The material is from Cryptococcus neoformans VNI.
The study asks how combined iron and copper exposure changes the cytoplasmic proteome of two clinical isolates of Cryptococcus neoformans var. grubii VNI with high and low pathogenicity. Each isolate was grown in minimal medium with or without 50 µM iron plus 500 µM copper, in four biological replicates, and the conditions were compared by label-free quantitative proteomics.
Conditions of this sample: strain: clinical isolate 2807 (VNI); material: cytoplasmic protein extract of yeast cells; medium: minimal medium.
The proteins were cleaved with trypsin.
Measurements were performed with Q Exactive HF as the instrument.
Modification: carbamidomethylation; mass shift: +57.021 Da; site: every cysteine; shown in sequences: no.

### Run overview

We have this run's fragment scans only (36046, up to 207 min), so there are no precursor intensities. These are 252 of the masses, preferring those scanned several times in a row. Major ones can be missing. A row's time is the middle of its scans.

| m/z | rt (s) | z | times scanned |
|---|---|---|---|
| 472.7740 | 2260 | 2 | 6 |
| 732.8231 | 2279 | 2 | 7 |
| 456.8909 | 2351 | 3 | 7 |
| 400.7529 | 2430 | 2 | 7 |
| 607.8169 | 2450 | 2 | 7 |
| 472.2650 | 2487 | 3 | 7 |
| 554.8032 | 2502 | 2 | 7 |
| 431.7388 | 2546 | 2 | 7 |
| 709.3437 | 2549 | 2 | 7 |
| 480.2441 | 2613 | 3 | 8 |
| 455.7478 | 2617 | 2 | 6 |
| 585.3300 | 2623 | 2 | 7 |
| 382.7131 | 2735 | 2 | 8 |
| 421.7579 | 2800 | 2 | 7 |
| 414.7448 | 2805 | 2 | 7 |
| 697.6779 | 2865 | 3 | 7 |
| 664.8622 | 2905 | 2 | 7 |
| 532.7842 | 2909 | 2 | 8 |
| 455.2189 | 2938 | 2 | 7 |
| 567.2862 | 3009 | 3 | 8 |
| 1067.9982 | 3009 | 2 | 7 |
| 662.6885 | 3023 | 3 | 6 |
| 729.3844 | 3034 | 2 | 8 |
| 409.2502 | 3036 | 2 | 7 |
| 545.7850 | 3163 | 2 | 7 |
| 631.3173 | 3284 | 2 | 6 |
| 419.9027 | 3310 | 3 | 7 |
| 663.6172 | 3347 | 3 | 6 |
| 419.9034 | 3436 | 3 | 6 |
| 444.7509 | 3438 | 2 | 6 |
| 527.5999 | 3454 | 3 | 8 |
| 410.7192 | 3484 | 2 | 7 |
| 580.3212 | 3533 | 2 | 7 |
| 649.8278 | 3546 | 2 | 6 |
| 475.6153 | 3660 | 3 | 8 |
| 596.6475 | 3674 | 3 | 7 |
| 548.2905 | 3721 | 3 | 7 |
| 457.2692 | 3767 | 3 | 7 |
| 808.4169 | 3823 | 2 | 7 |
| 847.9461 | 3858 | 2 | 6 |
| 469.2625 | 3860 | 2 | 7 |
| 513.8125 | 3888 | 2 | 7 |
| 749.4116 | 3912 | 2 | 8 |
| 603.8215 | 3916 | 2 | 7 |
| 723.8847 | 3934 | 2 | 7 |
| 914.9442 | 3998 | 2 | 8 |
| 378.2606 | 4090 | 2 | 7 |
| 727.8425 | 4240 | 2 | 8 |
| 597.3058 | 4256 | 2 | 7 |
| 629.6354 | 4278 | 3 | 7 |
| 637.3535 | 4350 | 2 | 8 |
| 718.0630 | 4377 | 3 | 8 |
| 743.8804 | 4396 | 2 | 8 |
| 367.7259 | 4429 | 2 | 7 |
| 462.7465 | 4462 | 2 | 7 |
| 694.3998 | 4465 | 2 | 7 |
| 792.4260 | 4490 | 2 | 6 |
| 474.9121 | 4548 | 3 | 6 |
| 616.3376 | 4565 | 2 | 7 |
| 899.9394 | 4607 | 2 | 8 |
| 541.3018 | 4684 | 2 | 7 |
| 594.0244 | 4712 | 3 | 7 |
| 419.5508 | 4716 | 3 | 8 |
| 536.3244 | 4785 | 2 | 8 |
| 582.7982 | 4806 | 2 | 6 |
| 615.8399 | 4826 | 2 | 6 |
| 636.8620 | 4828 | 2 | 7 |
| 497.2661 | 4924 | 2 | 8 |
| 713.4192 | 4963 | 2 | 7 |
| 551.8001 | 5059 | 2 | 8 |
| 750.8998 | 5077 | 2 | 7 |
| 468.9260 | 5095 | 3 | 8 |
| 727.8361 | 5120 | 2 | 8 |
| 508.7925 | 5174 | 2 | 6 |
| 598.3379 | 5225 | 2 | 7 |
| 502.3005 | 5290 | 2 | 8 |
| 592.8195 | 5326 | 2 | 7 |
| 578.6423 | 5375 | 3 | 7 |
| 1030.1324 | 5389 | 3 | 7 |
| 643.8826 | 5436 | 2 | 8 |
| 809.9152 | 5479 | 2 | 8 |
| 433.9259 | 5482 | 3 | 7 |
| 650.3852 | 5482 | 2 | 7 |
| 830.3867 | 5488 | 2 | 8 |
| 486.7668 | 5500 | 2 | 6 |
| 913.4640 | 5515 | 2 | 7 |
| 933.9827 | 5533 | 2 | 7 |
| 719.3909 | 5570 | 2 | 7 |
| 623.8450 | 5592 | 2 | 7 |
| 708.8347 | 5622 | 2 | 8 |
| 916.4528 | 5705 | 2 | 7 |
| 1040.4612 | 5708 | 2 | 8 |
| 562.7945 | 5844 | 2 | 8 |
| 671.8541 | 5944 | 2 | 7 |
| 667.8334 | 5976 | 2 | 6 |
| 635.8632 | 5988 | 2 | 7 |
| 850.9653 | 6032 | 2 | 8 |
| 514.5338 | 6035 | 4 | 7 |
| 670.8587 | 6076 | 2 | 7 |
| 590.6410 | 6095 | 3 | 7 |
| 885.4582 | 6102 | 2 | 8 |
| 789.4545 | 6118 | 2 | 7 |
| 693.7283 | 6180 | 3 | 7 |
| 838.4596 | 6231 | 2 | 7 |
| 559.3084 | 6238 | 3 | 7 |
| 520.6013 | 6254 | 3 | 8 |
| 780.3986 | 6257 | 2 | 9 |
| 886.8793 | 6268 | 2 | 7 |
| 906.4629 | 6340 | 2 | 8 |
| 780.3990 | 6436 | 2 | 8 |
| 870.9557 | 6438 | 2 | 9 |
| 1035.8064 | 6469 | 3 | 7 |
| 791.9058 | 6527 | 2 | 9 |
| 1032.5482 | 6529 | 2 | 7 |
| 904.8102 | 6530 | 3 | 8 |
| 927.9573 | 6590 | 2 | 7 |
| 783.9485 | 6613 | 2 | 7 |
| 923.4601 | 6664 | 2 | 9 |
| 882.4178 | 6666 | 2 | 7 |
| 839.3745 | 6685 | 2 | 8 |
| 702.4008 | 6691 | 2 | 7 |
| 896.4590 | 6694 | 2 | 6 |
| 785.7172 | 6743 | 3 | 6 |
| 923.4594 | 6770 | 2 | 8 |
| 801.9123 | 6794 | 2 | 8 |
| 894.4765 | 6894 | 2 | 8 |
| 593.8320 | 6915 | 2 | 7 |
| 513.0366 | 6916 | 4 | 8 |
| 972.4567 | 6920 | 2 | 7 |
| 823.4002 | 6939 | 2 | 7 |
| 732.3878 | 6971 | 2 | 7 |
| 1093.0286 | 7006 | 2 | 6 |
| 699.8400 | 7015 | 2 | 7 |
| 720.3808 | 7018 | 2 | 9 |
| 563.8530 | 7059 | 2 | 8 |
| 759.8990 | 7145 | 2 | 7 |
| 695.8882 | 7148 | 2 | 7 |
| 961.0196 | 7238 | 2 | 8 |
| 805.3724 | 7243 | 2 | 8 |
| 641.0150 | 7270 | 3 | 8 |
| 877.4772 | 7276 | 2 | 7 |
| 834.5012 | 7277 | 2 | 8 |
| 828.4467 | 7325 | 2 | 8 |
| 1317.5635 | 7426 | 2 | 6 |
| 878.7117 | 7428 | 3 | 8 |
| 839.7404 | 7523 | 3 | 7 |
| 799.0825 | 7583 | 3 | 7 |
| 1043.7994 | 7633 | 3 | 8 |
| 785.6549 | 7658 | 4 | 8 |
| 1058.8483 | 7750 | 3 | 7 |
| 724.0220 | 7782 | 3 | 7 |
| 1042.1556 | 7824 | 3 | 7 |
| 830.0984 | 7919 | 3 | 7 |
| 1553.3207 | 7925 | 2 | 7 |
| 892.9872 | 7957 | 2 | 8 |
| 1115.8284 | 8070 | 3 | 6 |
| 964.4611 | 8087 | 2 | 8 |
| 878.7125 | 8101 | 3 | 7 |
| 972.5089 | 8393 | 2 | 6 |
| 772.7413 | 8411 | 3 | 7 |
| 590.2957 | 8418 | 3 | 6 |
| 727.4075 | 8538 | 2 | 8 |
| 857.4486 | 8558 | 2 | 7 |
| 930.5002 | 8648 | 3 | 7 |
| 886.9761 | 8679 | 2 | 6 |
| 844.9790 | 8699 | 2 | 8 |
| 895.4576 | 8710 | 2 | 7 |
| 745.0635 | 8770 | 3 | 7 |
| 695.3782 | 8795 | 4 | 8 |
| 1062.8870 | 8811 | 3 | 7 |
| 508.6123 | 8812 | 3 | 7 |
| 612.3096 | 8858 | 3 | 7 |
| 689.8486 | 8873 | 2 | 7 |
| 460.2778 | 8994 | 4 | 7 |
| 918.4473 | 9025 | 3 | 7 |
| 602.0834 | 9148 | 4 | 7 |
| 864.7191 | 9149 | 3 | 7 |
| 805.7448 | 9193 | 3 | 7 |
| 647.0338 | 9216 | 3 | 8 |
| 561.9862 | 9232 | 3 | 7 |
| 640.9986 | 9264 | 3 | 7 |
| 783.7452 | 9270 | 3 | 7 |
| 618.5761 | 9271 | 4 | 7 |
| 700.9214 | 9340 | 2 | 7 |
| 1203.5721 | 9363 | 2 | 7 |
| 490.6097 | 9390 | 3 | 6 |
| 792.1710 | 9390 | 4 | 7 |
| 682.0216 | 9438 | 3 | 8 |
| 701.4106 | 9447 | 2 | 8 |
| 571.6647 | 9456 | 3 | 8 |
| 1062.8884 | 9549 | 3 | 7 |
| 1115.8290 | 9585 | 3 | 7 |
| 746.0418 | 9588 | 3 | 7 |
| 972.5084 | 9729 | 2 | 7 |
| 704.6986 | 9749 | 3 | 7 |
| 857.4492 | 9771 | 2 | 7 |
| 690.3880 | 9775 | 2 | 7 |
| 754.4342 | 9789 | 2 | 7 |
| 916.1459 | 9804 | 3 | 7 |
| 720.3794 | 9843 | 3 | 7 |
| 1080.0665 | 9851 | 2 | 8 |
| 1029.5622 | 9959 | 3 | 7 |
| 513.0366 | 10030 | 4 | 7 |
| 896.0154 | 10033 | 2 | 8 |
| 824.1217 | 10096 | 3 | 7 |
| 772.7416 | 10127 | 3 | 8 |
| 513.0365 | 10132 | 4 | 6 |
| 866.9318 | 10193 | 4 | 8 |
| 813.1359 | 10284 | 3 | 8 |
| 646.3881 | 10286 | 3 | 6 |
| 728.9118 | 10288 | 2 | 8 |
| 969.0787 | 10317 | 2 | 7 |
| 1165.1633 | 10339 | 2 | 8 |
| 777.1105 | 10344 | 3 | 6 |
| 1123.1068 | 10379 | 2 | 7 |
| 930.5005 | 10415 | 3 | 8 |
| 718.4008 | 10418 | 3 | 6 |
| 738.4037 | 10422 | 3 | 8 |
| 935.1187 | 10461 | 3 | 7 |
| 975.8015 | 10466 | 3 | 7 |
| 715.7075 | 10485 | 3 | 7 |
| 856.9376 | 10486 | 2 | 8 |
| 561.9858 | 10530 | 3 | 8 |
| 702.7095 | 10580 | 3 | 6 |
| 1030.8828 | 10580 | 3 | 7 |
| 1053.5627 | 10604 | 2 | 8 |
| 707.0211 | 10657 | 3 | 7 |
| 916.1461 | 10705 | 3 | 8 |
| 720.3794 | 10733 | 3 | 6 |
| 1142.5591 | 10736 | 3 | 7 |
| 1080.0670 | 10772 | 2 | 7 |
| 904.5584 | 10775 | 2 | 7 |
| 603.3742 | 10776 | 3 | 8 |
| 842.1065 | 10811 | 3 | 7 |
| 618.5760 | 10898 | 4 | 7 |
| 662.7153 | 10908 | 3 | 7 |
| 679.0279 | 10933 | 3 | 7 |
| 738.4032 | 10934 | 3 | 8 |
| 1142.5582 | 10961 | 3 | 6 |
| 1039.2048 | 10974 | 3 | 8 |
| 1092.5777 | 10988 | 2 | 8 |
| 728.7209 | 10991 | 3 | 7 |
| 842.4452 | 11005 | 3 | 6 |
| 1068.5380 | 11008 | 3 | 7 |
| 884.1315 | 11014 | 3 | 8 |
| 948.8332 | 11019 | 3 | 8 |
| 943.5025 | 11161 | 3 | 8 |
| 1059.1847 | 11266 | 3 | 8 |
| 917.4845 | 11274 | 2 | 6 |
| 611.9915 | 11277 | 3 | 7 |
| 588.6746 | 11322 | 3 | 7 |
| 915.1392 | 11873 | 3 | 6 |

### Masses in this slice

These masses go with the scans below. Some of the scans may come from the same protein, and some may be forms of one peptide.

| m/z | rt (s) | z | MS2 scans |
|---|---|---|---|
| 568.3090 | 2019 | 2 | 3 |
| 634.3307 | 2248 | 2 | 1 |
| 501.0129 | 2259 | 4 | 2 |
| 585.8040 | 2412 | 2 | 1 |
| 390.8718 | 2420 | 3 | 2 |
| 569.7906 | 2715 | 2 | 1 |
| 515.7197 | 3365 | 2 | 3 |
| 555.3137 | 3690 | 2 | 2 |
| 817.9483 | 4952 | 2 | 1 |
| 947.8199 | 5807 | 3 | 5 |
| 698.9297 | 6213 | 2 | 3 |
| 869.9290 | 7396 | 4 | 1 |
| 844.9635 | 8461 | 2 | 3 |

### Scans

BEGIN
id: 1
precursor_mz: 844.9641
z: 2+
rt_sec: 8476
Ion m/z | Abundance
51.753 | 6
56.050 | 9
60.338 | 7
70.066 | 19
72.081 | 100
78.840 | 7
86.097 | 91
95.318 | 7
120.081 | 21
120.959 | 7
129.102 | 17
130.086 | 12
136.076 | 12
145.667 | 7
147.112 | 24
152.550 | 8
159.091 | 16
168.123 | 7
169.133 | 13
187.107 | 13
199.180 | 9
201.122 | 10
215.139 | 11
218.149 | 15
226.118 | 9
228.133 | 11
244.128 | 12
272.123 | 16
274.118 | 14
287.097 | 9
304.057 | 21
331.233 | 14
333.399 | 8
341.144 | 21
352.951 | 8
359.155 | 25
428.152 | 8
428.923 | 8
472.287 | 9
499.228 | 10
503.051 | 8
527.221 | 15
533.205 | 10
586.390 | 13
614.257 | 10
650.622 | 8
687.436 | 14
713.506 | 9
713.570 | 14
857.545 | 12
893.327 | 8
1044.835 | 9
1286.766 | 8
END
Rank 1: DGVSWSTVGLTALALAK (secure, 99%)
Ion assignments:
- 72.081: imm. V
- 86.097: imm. L/I
- 129.102: y1-H2O+
- 130.086: y1-NH3+
- 147.112: y1+
- 159.091: imm. W
- 187.107: int. VS
- 201.122: y2-NH3+
- 215.139: int. LT
- 218.149: y2+
- 244.128: a3+
- 272.123: b3+
- 274.118: int. SW
- 331.233: y3+
- 341.144: b4-H2O+
- 359.155: b4+
- 527.221: b5-H2O+
- 586.390: y6+
- 614.257: b6-H2O+
- 687.436: y7+
- 857.545: y9+

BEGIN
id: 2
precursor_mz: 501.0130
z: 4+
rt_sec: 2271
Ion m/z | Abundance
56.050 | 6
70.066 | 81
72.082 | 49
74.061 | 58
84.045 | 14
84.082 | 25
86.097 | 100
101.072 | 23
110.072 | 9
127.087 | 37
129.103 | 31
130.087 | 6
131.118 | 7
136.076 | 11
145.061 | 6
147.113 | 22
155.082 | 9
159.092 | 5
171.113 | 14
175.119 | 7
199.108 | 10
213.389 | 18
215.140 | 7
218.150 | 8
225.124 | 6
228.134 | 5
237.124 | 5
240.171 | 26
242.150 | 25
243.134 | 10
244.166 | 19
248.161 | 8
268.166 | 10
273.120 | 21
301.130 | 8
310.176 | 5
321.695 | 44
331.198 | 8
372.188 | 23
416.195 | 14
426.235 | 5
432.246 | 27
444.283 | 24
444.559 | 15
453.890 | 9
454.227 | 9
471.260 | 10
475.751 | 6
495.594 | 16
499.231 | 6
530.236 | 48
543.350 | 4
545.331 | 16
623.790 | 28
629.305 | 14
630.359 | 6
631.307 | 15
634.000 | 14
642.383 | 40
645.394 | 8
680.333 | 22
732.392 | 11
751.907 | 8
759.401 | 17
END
Rank 1: TPYHPNRHENLPLTSPK (secure, 99%)
Ion assignments:
- 70.066: imm. P
- 74.061: y1++
- 84.045: imm. E-H2O
- 84.082: imm. K-NH3
- 86.097: imm. L/I
- 110.072: imm. H
- 129.103: y1-H2O+
- 130.087: y1-NH3+
- 136.076: imm. Y
- 147.113: y1+
- 171.113: a2+
- 199.108: b2+
- 215.140: int. LT
- 228.134: int. NL
- 244.166: y2+
- 301.130: int. YH
- 321.695: y6++
- 331.198: y3+
- 416.195: b10+++
- 432.246: y4+
- 453.890: b11+++
- 454.227: b11+++ M+1
- 475.751: y16++++
- 499.231: b4+
- 545.331: y5+
- 623.790: b10++
- 634.000: y16+++
- 642.383: y6+
- 680.333: b11++
- 751.907: y13++

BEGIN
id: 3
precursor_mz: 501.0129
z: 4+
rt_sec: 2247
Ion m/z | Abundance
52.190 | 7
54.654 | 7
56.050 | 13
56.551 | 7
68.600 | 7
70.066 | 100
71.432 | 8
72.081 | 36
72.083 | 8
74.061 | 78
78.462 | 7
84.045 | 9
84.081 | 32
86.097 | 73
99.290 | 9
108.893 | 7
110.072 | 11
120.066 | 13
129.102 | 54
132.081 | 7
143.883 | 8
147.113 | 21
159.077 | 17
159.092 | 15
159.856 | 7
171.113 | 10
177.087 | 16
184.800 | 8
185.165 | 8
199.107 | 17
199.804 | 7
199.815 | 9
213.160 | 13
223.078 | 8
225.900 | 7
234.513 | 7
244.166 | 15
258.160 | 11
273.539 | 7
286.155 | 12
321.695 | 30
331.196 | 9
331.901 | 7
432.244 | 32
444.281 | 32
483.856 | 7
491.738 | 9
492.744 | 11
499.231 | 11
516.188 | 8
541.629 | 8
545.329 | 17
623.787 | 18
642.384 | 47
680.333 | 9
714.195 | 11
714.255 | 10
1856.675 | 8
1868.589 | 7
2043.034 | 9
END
The same precursor as scan 2 and at about the same time. Shared peaks include that scan's y1+, y1++, y2+, y3+, y4+, y5+, y6+ and y6++.
Rank 1: TPYHPNRHENLPLTSPK (secure, 99%)
Ion assignments:
- 70.066: imm. P
- 74.061: y1++
- 84.045: imm. E-H2O
- 84.081: imm. K-NH3
- 86.097: imm. L/I
- 110.072: imm. H
- 129.102: y1-H2O+
- 147.113: y1+
- 171.113: a2+
- 199.107: b2+
- 244.166: y2+
- 321.695: y6++
- 331.196: y3+
- 432.244: y4+
- 499.231: b4+
- 545.329: y5+
- 623.787: b10++
- 642.384: y6+
- 680.333: b11++

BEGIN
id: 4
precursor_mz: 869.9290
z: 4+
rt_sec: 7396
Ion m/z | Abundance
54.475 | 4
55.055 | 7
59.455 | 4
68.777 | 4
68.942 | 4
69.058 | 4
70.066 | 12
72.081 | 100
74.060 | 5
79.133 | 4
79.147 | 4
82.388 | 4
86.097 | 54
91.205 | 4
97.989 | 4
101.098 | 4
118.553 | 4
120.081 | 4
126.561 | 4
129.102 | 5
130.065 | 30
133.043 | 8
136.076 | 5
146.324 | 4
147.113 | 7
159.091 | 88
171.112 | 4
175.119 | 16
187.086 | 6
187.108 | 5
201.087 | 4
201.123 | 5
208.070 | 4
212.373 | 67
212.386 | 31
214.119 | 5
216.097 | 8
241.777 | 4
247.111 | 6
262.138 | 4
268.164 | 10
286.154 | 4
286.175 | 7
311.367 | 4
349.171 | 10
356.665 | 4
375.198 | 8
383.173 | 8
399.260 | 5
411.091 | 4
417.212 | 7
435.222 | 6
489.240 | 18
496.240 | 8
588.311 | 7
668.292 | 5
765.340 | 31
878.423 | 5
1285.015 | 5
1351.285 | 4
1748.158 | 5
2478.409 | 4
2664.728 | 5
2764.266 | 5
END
Rank 1: EAYM(+15.99)HLKPIGVLGNATQWVVNTCLPGDFSDK (probable, 90%)
Ion assignments:
- 70.066: imm. P
- 72.081: imm. V
- 74.060: y1++
- 86.097: imm. L/I
- 120.081: imm. F
- 129.102: y1-H2O+
- 133.043: imm. C(cam)
- 136.076: imm. Y
- 147.113: y1+
- 159.091: imm. W
- 171.112: int. IG
- 201.087: b2+
- 214.119: int. VN
- 216.097: int. NT
- 262.138: y2+
- 268.164: int. PIG
- 286.154: int. WV
- 349.171: y3+
- 383.173: y7++
- 496.240: y4+
- 668.292: y6+
- 765.340: y7+
- 878.423: y8+

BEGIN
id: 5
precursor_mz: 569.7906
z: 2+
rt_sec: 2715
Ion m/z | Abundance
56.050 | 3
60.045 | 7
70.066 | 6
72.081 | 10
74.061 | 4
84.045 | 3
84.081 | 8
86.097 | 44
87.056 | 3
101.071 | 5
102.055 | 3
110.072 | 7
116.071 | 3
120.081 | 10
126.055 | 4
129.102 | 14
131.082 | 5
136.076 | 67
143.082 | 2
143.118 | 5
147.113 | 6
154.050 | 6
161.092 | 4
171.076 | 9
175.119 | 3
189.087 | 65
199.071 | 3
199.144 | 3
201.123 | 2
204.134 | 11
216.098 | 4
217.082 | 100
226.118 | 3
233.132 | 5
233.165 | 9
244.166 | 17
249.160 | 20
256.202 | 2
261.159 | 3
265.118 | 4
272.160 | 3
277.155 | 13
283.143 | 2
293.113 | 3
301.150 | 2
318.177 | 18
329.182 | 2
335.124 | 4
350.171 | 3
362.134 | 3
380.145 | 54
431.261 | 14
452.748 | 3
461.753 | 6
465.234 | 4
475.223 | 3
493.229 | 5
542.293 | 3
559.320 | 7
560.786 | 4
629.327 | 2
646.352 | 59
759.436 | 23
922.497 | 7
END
Rank 1: SEYLSQINGK (secure, 99%)
Ion assignments:
- 60.045: a1+
- 84.045: imm. E-H2O
- 84.081: imm. K-NH3
- 86.097: imm. L/I
- 87.056: imm. N
- 101.071: imm. Q
- 102.055: imm. E
- 129.102: y1-H2O+
- 136.076: imm. Y
- 147.113: y1+
- 189.087: a2+
- 199.071: b2-H2O+
- 201.123: int. LS
- 204.134: y2+
- 216.098: int. SQ
- 217.082: b2+
- 249.160: int. YL-CO
- 265.118: int. EY-CO
- 277.155: int. YL
- 293.113: int. EY
- 301.150: y3-NH3+
- 318.177: y3+
- 329.182: int. LSQ
- 362.134: b3-H2O+
- 380.145: b3+
- 431.261: y4+
- 452.748: y8-H2O++
- 461.753: y8++
- 465.234: a4+
- 475.223: b4-H2O+
- 493.229: b4+
- 542.293: y5-NH3+
- 559.320: y5+
- 560.786: p-H2O++
- 629.327: y6-NH3+
- 646.352: y6+
- 759.436: y7+
- 922.497: y8+

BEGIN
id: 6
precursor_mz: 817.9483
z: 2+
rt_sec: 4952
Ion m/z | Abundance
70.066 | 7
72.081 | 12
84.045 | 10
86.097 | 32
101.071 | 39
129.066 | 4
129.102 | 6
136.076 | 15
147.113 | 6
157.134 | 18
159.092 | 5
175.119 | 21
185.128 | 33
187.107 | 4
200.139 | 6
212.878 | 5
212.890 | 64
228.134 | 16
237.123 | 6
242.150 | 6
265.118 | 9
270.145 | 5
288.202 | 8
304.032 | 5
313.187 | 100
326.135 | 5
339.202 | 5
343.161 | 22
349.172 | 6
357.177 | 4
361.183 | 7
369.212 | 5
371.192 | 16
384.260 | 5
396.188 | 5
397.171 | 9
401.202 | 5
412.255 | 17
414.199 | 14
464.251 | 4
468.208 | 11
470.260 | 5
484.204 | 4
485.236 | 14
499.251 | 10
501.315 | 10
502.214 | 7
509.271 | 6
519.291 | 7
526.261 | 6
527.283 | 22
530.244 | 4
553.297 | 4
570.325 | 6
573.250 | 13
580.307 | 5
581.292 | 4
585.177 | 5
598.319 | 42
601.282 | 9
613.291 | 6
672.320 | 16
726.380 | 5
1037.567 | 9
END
Rank 1: AIQVDAPGGPEVNVLR (secure, 99%)
Ion assignments:
- 70.066: imm. P
- 72.081: imm. V
- 84.045: imm. E-H2O
- 86.097: imm. L/I
- 101.071: imm. Q
- 157.134: a2+
- 175.119: y1+
- 185.128: b2+
- 200.139: int. QV-CO
- 228.134: int. QV
- 242.150: int. IQ
- 288.202: y2+
- 313.187: b3+
- 343.161: int. QVD
- 384.260: a4+
- 412.255: b4+
- 414.199: int. QVDA
- 501.315: y4+
- 509.271: b5-H2O+
- 519.291: y10++
- 527.283: b5+
- 570.325: a6+
- 580.307: b6-H2O+
- 581.292: b6-NH3+
- 598.319: b6+
- 1037.567: y10+

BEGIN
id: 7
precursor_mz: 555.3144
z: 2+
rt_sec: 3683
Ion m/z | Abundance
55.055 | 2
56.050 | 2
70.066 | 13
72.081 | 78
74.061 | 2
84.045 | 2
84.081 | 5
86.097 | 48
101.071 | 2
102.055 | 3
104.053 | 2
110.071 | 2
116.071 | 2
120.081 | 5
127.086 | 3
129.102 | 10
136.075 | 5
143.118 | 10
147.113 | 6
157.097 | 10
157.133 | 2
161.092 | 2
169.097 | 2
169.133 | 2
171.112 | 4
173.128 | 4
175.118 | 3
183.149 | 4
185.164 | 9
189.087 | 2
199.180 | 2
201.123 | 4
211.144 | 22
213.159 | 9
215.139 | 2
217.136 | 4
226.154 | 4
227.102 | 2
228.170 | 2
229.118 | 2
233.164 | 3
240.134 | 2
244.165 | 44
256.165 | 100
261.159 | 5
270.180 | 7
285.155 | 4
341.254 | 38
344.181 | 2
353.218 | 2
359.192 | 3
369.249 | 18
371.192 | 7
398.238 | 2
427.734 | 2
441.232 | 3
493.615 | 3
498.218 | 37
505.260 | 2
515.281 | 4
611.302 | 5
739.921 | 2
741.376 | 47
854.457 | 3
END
Rank 1: VGVIPEGVDPK (secure, 99%)
Ion assignments:
- 70.066: imm. P
- 72.081: imm. V
- 84.045: imm. E-H2O
- 84.081: imm. K-NH3
- 86.097: imm. L/I
- 102.055: imm. E
- 129.102: a2+
- 147.113: y1+
- 157.097: b2+
- 183.149: int. IP-CO
- 185.164: int. VI-CO
- 211.144: int. IP
- 213.159: int. VI
- 226.154: y2-H2O+
- 227.102: int. PE
- 228.170: a3+
- 244.165: y2+
- 256.165: b3+
- 270.180: int. GVI
- 341.254: a4+
- 359.192: y3+
- 369.249: b4+
- 371.192: y7++
- 427.734: y8++
- 441.232: y4-NH3+
- 498.218: int. PEGVD
- 515.281: y5+
- 741.376: y7+
- 854.457: y8+

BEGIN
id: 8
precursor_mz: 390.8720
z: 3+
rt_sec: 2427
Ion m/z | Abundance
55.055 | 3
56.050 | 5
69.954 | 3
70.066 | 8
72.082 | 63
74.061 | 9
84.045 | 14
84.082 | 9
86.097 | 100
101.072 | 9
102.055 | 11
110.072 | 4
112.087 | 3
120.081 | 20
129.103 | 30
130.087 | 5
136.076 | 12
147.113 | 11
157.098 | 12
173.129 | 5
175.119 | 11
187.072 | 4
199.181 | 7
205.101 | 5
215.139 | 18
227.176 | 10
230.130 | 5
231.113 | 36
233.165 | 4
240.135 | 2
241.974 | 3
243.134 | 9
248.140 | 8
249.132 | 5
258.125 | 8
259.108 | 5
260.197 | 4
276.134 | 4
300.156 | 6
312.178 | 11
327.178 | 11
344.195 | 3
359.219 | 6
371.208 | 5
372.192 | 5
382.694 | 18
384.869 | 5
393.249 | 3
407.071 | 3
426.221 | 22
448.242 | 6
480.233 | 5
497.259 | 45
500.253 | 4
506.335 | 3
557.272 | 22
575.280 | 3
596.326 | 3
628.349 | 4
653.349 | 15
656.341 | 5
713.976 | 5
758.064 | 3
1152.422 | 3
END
Rank 1: QFLEGVANHR (secure, 99%)
Ion assignments:
- 72.082: imm. V
- 84.045: imm. E-H2O
- 86.097: imm. L/I
- 101.072: a1+
- 102.055: imm. E
- 110.072: imm. H
- 112.087: imm. R-NH3
- 120.081: imm. F
- 129.103: int. GV-CO
- 157.098: int. GV
- 175.119: y1+
- 187.072: int. EG
- 205.101: y3-NH3++
- 215.139: int. LE-CO
- 243.134: int. LE
- 248.140: a2+
- 249.132: y4++
- 258.125: b2-H2O+
- 259.108: b2-NH3+
- 276.134: b2+
- 300.156: int. LEG
- 312.178: y2+
- 327.178: y6++
- 371.208: b3-H2O+
- 372.192: b3-NH3+
- 382.694: y7-H2O++
- 384.869: p-H2O+++
- 426.221: y3+
- 448.242: y8++
- 480.233: y4-NH3+
- 497.259: y4+
- 500.253: b4-H2O+
- 557.272: b5-H2O+
- 575.280: b5+
- 596.326: y5+
- 653.349: y6+
- 656.341: b6-H2O+

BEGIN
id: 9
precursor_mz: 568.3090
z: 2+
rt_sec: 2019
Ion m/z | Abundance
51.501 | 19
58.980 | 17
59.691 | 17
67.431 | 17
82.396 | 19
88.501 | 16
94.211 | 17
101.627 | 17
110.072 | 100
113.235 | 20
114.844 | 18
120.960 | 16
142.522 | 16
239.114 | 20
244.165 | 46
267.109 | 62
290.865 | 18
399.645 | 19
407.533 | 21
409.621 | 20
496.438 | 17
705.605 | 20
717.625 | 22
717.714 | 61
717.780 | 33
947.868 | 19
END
Rank 1: HENLPLTSPK (uncertain, 60%)
Ion assignments:
- 110.072: imm. H
- 239.114: a2+
- 244.165: y2+
- 267.109: b2+

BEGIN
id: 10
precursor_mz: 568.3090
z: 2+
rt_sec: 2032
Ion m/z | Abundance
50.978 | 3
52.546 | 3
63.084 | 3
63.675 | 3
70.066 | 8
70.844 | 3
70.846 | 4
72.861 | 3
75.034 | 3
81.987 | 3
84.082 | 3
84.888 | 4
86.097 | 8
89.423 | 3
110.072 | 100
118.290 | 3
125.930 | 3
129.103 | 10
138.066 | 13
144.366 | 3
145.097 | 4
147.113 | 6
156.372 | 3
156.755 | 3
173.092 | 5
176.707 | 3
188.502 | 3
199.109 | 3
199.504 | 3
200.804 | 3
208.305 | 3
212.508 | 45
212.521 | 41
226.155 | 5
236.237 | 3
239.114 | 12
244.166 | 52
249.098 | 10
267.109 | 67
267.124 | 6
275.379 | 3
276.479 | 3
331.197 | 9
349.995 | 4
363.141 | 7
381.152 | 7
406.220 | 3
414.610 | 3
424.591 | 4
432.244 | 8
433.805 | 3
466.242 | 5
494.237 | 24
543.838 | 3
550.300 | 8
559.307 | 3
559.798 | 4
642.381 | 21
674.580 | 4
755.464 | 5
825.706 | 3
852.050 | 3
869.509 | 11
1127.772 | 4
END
Relative to scan 3, the neutral mass is about 865.42 Da lighter. The peaks in common include that scan's y1+, y2+, y3+, y4+ and y6+.
Rank 1: HENLPLTSPK (secure, 99%)
Ion assignments:
- 70.066: imm. P
- 84.082: imm. K-NH3
- 86.097: imm. L/I
- 110.072: imm. H
- 129.103: y1-H2O+
- 147.113: y1+
- 226.155: y2-H2O+
- 239.114: a2+
- 244.166: y2+
- 249.098: b2-H2O+
- 267.109: b2+
- 331.197: y3+
- 363.141: b3-H2O+
- 381.152: b3+
- 432.244: y4+
- 466.242: a4+
- 494.237: b4+
- 559.307: p-H2O++
- 559.798: p-NH3++
- 642.381: y6+
- 755.464: y7+
- 869.509: y8+

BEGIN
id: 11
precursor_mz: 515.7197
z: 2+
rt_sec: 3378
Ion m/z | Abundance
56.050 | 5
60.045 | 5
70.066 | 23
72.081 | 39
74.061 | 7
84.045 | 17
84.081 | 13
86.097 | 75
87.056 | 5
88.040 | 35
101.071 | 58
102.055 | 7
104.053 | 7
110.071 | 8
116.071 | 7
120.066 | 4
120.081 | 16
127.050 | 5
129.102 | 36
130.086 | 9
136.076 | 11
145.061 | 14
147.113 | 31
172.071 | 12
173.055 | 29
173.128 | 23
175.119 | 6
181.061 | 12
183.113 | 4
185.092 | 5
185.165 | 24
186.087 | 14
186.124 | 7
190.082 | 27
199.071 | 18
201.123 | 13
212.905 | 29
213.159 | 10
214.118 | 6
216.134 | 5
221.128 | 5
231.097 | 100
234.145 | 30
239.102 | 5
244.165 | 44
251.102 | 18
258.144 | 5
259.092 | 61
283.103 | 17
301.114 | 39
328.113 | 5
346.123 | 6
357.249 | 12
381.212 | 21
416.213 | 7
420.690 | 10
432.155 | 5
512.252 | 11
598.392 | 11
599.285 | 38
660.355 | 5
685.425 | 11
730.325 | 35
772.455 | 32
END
Rank 1: DGQMSMFSK (secure, 99%)
Ion assignments:
- 60.045: imm. S
- 84.045: imm. Q-NH3
- 84.081: imm. K-NH3
- 88.040: a1+
- 101.071: imm. Q
- 104.053: imm. M
- 120.081: imm. F
- 129.102: y1-H2O+
- 130.086: y1-NH3+
- 145.061: a2+
- 147.113: y1+
- 173.055: b2+
- 216.134: y2-H2O+
- 234.145: y2+
- 283.103: b3-H2O+
- 301.114: b3+
- 381.212: y3+
- 420.690: y7-H2O++
- 432.155: b4+
- 512.252: y4+
- 599.285: y5+
- 730.325: y6+

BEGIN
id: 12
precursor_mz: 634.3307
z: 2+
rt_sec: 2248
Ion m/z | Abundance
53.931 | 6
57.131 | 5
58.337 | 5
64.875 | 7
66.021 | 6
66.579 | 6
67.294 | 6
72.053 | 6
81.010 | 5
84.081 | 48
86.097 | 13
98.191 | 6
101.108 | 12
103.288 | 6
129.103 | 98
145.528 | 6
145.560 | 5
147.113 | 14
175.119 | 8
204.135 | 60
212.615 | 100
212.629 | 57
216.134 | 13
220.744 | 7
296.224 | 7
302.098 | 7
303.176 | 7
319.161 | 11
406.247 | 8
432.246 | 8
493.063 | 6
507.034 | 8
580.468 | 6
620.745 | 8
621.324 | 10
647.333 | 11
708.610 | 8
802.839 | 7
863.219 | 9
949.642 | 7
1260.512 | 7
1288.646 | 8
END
Rank 1: KSEYLSQIN(+0.98)GK (secure, 99%)
Ion assignments:
- 84.081: imm. K-NH3
- 86.097: imm. L/I
- 101.108: a1+
- 129.103: y1-H2O+
- 147.113: y1+
- 204.135: y2+
- 216.134: b2+
- 319.161: y3+
- 432.246: y4+
- 621.324: b5+
- 647.333: y6+

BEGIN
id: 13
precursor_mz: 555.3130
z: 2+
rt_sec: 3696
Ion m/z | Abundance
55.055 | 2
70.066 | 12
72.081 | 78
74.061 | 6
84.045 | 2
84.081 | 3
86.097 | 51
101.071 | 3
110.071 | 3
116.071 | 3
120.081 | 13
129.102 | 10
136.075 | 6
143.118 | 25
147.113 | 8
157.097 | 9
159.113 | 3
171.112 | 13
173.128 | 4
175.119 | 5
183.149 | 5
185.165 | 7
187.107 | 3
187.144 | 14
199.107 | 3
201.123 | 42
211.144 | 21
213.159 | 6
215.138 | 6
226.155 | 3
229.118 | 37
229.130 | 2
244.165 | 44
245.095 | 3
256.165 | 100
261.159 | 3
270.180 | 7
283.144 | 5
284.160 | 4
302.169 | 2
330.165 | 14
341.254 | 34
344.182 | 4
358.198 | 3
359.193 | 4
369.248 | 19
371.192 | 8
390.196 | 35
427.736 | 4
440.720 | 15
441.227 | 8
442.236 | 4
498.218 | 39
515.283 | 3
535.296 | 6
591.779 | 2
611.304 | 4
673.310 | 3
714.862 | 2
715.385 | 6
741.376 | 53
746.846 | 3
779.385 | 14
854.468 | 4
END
Same precursor as scan 7 and at about the same time. Recurring here: scan 7's y1+, y2+, y3+, y5+, y7+, y7++, y8+ and y8++.
Rank 1: VGVIPEGVDPK (secure, 99%)
Ion assignments:
- 70.066: imm. P
- 72.081: imm. V
- 84.045: imm. E-H2O
- 84.081: imm. K-NH3
- 86.097: imm. L/I
- 129.102: a2+
- 147.113: y1+
- 157.097: b2+
- 183.149: int. IP-CO
- 185.165: int. VI-CO
- 211.144: int. IP
- 213.159: int. VI
- 226.155: y2-H2O+
- 244.165: y2+
- 256.165: b3+
- 270.180: int. GVI
- 341.254: a4+
- 359.193: y3+
- 369.248: b4+
- 371.192: y7++
- 427.736: y8++
- 498.218: int. PEGVD
- 515.283: y5+
- 741.376: y7+
- 854.468: y8+

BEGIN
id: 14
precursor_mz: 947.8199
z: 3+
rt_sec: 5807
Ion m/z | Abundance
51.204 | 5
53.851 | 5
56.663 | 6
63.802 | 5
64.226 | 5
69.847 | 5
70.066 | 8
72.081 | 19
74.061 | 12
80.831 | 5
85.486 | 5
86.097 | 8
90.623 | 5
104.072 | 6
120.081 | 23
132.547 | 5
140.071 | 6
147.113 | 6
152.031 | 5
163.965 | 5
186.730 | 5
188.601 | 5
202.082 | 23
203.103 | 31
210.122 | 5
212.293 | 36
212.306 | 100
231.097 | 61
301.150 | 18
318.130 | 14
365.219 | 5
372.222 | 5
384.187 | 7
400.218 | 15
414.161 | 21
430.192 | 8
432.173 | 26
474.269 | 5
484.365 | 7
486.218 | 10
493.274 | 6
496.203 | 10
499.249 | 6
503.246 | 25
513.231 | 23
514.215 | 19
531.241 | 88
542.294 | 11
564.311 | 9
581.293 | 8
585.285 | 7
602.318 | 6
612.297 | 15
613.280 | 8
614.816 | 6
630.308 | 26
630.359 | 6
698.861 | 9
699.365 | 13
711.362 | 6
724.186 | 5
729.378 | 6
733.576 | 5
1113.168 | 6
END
Rank 1: TESNVVVENGVVFAPGDPTIHSVQFAK (probable, 90%)
Ion assignments:
- 70.066: imm. P
- 72.081: imm. V
- 74.061: y1++
- 86.097: imm. L/I
- 120.081: imm. F
- 147.113: y1+
- 202.082: int. SN
- 203.103: a2+
- 231.097: b2+
- 301.150: int. SNV
- 318.130: b3+
- 365.219: y3+
- 400.218: int. SNVV
- 414.161: b4-H2O+
- 430.192: int. ESNV
- 432.173: b4+
- 493.274: y4+
- 503.246: a5+
- 513.231: b5-H2O+
- 514.215: b5-NH3+
- 531.241: b5+
- 564.311: y10++
- 581.293: int. PGDPTI
- 602.318: a6+
- 612.297: b6-H2O+
- 613.280: b6-NH3+
- 630.308: b6+
- 698.861: y13++
- 699.365: y13++ M+1
- 711.362: b7-H2O+
- 729.378: b7+

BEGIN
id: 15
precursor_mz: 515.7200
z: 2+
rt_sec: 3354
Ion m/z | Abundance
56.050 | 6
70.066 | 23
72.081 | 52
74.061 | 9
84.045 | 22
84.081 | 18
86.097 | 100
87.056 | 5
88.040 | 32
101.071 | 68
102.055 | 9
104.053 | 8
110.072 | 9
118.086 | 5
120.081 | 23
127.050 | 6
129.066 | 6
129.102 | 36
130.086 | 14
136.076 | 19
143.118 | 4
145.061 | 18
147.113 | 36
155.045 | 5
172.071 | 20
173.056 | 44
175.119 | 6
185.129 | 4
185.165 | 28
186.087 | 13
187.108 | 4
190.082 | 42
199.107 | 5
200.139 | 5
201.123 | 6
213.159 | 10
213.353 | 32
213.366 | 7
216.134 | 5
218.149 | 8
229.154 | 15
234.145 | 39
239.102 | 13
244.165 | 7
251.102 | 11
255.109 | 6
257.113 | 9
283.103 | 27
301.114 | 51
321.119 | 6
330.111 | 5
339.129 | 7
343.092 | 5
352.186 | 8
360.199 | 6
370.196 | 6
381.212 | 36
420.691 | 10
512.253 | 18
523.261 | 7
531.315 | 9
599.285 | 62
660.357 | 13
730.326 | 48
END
The same precursor as scan 11 and at about the same time. Shared peaks include scan 11's b2+, b3+, y1+, y2+, y3+, y4+, y5+ and y6+.
Rank 1: DGQMSMFSK (secure, 99%)
Ion assignments:
- 84.045: imm. Q-NH3
- 84.081: imm. K-NH3
- 88.040: a1+
- 101.071: imm. Q
- 104.053: imm. M
- 120.081: imm. F
- 129.102: y1-H2O+
- 130.086: y1-NH3+
- 145.061: a2+
- 147.113: y1+
- 155.045: b2-H2O+
- 173.056: b2+
- 216.134: y2-H2O+
- 234.145: y2+
- 283.103: b3-H2O+
- 301.114: b3+
- 381.212: y3+
- 420.691: y7-H2O++
- 512.253: y4+
- 599.285: y5+
- 730.326: y6+

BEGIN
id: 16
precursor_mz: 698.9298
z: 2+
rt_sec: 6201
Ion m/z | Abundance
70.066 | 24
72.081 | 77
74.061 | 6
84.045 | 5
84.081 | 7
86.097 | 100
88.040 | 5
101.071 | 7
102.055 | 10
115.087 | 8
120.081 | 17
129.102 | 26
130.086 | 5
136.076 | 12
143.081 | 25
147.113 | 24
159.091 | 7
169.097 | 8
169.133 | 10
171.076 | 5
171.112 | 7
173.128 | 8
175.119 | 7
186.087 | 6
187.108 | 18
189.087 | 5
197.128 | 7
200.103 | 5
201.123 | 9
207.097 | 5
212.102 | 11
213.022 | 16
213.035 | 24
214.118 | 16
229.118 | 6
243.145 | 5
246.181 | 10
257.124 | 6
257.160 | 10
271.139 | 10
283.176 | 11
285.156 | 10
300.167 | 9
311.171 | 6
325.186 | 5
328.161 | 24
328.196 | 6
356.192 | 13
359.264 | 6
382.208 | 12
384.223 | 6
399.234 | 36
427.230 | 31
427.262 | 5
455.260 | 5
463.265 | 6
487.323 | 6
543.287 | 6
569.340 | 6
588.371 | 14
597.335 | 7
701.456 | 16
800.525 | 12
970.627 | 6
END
Rank 1: AAAGGVGLVLTQIVK (secure, 99%)
Ion assignments:
- 72.081: imm. V
- 74.061: imm. T
- 84.045: imm. Q-NH3
- 84.081: imm. K-NH3
- 86.097: imm. L/I
- 101.071: imm. Q
- 115.087: a2+
- 129.102: y1-H2O+
- 130.086: y1-NH3+
- 143.081: b2+
- 147.113: y1+
- 171.112: int. GL
- 186.087: int. AGG
- 200.103: int. AAG
- 214.118: b3+
- 243.145: a4+
- 246.181: y2+
- 257.124: int. AAGG
- 271.139: b4+
- 285.156: int. AGGV
- 300.167: a5+
- 328.161: b5+
- 359.264: y3+
- 399.234: a6+
- 427.230: b6+
- 487.323: y4+
- 569.340: a8+
- 588.371: y5+
- 597.335: b8+
- 701.456: y6+
- 800.525: y7+
- 970.627: y9+

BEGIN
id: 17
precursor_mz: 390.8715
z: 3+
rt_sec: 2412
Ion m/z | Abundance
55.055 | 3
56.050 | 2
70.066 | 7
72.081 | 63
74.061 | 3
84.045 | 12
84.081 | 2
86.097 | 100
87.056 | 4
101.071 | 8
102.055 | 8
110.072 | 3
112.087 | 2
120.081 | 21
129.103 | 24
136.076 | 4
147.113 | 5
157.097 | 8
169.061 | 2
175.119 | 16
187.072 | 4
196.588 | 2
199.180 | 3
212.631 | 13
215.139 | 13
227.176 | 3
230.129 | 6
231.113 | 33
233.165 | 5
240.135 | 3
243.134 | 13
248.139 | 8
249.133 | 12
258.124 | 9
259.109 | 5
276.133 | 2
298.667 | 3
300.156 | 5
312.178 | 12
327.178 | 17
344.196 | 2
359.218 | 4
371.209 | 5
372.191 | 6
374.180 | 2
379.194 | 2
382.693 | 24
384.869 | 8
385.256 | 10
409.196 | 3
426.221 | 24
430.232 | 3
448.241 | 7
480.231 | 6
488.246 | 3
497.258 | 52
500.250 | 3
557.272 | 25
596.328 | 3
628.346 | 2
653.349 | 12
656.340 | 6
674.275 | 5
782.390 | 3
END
Same precursor as scan 8 and at about the same time. The peaks in common include scan 8's y2+, y3+, y4+, y4++, y5+, y6+, y6++ and y8++.
Rank 1: QFLEGVANHR (secure, 99%)
Ion assignments:
- 72.081: imm. V
- 84.045: imm. E-H2O
- 86.097: imm. L/I
- 87.056: imm. N
- 101.071: a1+
- 102.055: imm. E
- 110.072: imm. H
- 112.087: imm. R-NH3
- 120.081: imm. F
- 129.103: int. GV-CO
- 157.097: int. GV
- 169.061: int. EG-H2O
- 175.119: y1+
- 187.072: int. EG
- 215.139: int. LE-CO
- 243.134: int. LE
- 248.139: a2+
- 249.133: y4++
- 258.124: b2-H2O+
- 259.109: b2-NH3+
- 276.133: b2+
- 298.667: y5++
- 300.156: int. LEG
- 312.178: y2+
- 327.178: y6++
- 371.209: b3-H2O+
- 372.191: b3-NH3+
- 382.693: y7-H2O++
- 384.869: p-H2O+++
- 409.196: y3-NH3+
- 426.221: y3+
- 448.241: y8++
- 480.231: y4-NH3+
- 497.258: y4+
- 500.250: b4-H2O+
- 557.272: b5-H2O+
- 596.328: y5+
- 653.349: y6+
- 656.340: b6-H2O+
- 782.390: y7+

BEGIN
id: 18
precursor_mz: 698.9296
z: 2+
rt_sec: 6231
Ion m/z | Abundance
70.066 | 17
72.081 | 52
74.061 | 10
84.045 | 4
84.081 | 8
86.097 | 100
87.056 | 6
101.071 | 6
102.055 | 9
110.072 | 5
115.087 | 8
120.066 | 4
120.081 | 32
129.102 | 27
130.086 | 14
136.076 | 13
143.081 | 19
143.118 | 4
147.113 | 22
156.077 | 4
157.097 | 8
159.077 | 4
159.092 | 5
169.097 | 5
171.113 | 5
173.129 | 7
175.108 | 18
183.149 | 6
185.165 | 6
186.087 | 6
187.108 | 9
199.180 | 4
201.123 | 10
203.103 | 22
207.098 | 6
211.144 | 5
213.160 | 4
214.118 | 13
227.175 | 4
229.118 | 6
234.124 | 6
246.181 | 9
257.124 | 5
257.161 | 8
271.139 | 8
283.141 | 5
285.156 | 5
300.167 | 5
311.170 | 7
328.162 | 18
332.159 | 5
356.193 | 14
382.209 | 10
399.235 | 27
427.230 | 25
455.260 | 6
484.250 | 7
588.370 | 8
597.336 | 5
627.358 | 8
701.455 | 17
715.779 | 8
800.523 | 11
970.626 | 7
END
The same precursor as scan 16. Recurring here: that scan's b6+, b8+, y1+, y2+, y5+, y6+, y7+ and y9+.
Rank 1: AAAGGVGLVLTQIVK (secure, 99%)
Ion assignments:
- 72.081: imm. V
- 74.061: imm. T
- 84.045: imm. Q-NH3
- 84.081: imm. K-NH3
- 86.097: imm. L/I
- 101.071: imm. Q
- 115.087: a2+
- 129.102: y1-H2O+
- 130.086: y1-NH3+
- 143.081: b2+
- 143.118: int. GL-CO
- 147.113: y1+
- 157.097: int. GV
- 171.113: int. GL
- 185.165: int. LV-CO
- 186.087: int. AGG
- 213.160: int. LV
- 214.118: b3+
- 246.181: y2+
- 257.124: int. AAGG
- 271.139: b4+
- 285.156: int. AGGV
- 300.167: a5+
- 328.162: b5+
- 399.235: a6+
- 427.230: b6+
- 484.250: b7+
- 588.370: y5+
- 597.336: b8+
- 701.455: y6+
- 800.523: y7+
- 970.626: y9+

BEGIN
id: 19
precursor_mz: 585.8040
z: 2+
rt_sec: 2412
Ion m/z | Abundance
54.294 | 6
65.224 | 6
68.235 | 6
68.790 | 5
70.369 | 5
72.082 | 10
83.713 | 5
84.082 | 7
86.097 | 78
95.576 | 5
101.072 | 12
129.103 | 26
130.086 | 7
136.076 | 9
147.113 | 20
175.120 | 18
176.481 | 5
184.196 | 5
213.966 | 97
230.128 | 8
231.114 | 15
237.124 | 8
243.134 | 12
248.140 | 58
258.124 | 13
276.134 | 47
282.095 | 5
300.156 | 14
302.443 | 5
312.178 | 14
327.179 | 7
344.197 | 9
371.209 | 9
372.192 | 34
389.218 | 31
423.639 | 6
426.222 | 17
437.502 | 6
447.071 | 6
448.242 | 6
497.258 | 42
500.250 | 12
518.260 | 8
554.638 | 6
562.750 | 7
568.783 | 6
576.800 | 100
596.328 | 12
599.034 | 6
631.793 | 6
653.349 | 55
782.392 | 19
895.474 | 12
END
The same neutral mass as scan 8, at another charge and at about the same time. The peaks in common include scan 8's y1+, y2+, y3+, y4+, y5+, y6+, y6++ and y8++.
Rank 1: QFLEGVANHR (secure, 99%)
Ion assignments:
- 72.082: imm. V
- 86.097: imm. L/I
- 101.072: a1+
- 175.120: y1+
- 243.134: int. LE
- 248.140: a2+
- 258.124: b2-H2O+
- 276.134: b2+
- 300.156: int. LEG
- 312.178: y2+
- 327.179: y6++
- 371.209: b3-H2O+
- 372.192: b3-NH3+
- 389.218: b3+
- 426.222: y3+
- 448.242: y8++
- 497.258: y4+
- 500.250: b4-H2O+
- 518.260: b4+
- 576.800: p-H2O++
- 596.328: y5+
- 653.349: y6+
- 782.392: y7+
- 895.474: y8+

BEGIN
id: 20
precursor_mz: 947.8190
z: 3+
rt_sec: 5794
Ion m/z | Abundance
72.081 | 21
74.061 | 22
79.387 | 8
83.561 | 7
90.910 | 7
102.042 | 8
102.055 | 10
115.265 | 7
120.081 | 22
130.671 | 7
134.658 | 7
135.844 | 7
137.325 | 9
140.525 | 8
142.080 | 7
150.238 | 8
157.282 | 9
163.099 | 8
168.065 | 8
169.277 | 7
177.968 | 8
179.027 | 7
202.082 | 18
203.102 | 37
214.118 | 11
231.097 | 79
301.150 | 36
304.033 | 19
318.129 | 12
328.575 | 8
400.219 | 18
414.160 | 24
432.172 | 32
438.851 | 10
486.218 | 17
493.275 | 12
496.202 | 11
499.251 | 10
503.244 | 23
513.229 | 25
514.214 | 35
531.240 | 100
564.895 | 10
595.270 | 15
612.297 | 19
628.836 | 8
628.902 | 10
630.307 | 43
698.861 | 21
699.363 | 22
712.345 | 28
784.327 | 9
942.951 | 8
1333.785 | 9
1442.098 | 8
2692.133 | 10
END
The same precursor as scan 14 and at about the same time. Shared peaks include that scan's b2+, b3+, b4+, b5+, b6+, y1++, y4+ and y13++.
Rank 1: TESNVVVENGVVFAPGDPTIHSVQFAK (probable, 90%)
Ion assignments:
- 72.081: imm. V
- 74.061: y1++
- 102.055: imm. E
- 120.081: imm. F
- 202.082: int. SN
- 203.102: a2+
- 214.118: int. NV
- 231.097: b2+
- 301.150: int. SNV
- 318.129: b3+
- 400.219: int. SNVV
- 414.160: b4-H2O+
- 432.172: b4+
- 493.275: y4+
- 503.244: a5+
- 513.229: b5-H2O+
- 514.214: b5-NH3+
- 531.240: b5+
- 612.297: b6-H2O+
- 630.307: b6+
- 698.861: y13++
- 699.363: y13++ M+1
- 712.345: b7-NH3+

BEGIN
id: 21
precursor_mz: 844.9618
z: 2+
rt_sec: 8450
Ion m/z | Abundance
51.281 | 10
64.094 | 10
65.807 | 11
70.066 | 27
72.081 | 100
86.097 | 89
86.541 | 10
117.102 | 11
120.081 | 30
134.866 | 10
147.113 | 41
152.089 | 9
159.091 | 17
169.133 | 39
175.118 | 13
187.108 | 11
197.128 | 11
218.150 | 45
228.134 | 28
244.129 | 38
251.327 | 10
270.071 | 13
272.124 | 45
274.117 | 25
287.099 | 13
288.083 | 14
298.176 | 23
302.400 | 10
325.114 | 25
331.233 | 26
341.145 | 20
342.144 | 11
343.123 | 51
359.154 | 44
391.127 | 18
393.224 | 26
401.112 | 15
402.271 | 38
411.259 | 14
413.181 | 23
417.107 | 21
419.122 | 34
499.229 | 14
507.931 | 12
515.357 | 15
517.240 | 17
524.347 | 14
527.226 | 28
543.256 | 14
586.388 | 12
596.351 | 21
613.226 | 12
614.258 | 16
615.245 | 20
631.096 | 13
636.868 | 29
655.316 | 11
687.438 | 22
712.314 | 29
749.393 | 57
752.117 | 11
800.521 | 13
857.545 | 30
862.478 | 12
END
Same precursor as scan 1 and at about the same time. Recurring here: that scan's b3+, b4+, y1+, y2+, y3+, y6+, y7+ and y9+.
Rank 1: DGVSWSTVGLTALALAK (secure, 99%)
Ion assignments:
- 72.081: imm. V
- 86.097: imm. L/I
- 147.113: y1+
- 159.091: imm. W
- 187.108: int. VS
- 218.150: y2+
- 244.129: a3+
- 272.124: b3+
- 274.117: int. SW
- 331.233: y3+
- 341.145: b4-H2O+
- 359.154: b4+
- 402.271: y4+
- 515.357: y5+
- 527.226: b5-H2O+
- 586.388: y6+
- 614.258: b6-H2O+
- 687.438: y7+
- 800.521: y8+
- 857.545: y9+

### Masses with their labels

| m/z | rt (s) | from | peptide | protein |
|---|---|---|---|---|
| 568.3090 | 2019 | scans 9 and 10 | HENLPLTSPK | Catalase (J9VLB9) |
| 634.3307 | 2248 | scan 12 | KSEYLSQIN(+0.98)GK | Catalase (J9VLB9) |
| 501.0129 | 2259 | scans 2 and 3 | TPYHPNRHENLPLTSPK | Catalase (J9VLB9) |
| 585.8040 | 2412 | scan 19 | QFLEGVANHR | Catalase (J9VLB9) |
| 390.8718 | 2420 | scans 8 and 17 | QFLEGVANHR | Catalase (J9VLB9) |
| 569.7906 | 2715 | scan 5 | SEYLSQINGK | Catalase (J9VLB9) |
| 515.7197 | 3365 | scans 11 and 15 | DGQMSMFSK | Catalase (J9VLB9) |
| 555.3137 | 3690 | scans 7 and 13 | VGVIPEGVDPK | Probable quinone oxidoreductase (J9VI90) |
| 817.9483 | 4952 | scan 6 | AIQVDAPGGPEVNVLR | Probable quinone oxidoreductase (J9VI90) |
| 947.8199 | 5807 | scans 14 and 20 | TESNVVVENGVVFAPGDPTIHSVQFAK | Catalase (J9VLB9) |
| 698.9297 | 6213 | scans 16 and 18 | AAAGGVGLVLTQIVK | Probable quinone oxidoreductase (J9VI90) |
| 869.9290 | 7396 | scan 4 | EAYM(+15.99)HLKPIGVLGNATQWVVNTCLPGDFSDK | Catalase (J9VLB9) |
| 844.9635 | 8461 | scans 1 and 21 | DGVSWSTVGLTALALAK | Probable quinone oxidoreductase (J9VI90) |

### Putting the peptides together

- Scans 1, 6, 7, 13, 16, 18 and 21: 4 peptides of Probable quinone oxidoreductase (CNAG_03618, J9VI90). These scans cover residues 32-47, 134-161 and 176-190 of its 358 residues.
- Scans 2, 3, 4, 5, 8, 10, 11, 12, 14, 15, 17, 19 and 20: 8 peptides of Catalase (CNAG_04981, J9VLB9). These scans cover residues 399-407, 411-427, 526-536, 634-664 and 667-703 of its 714 residues. Scan 9 may belong here too.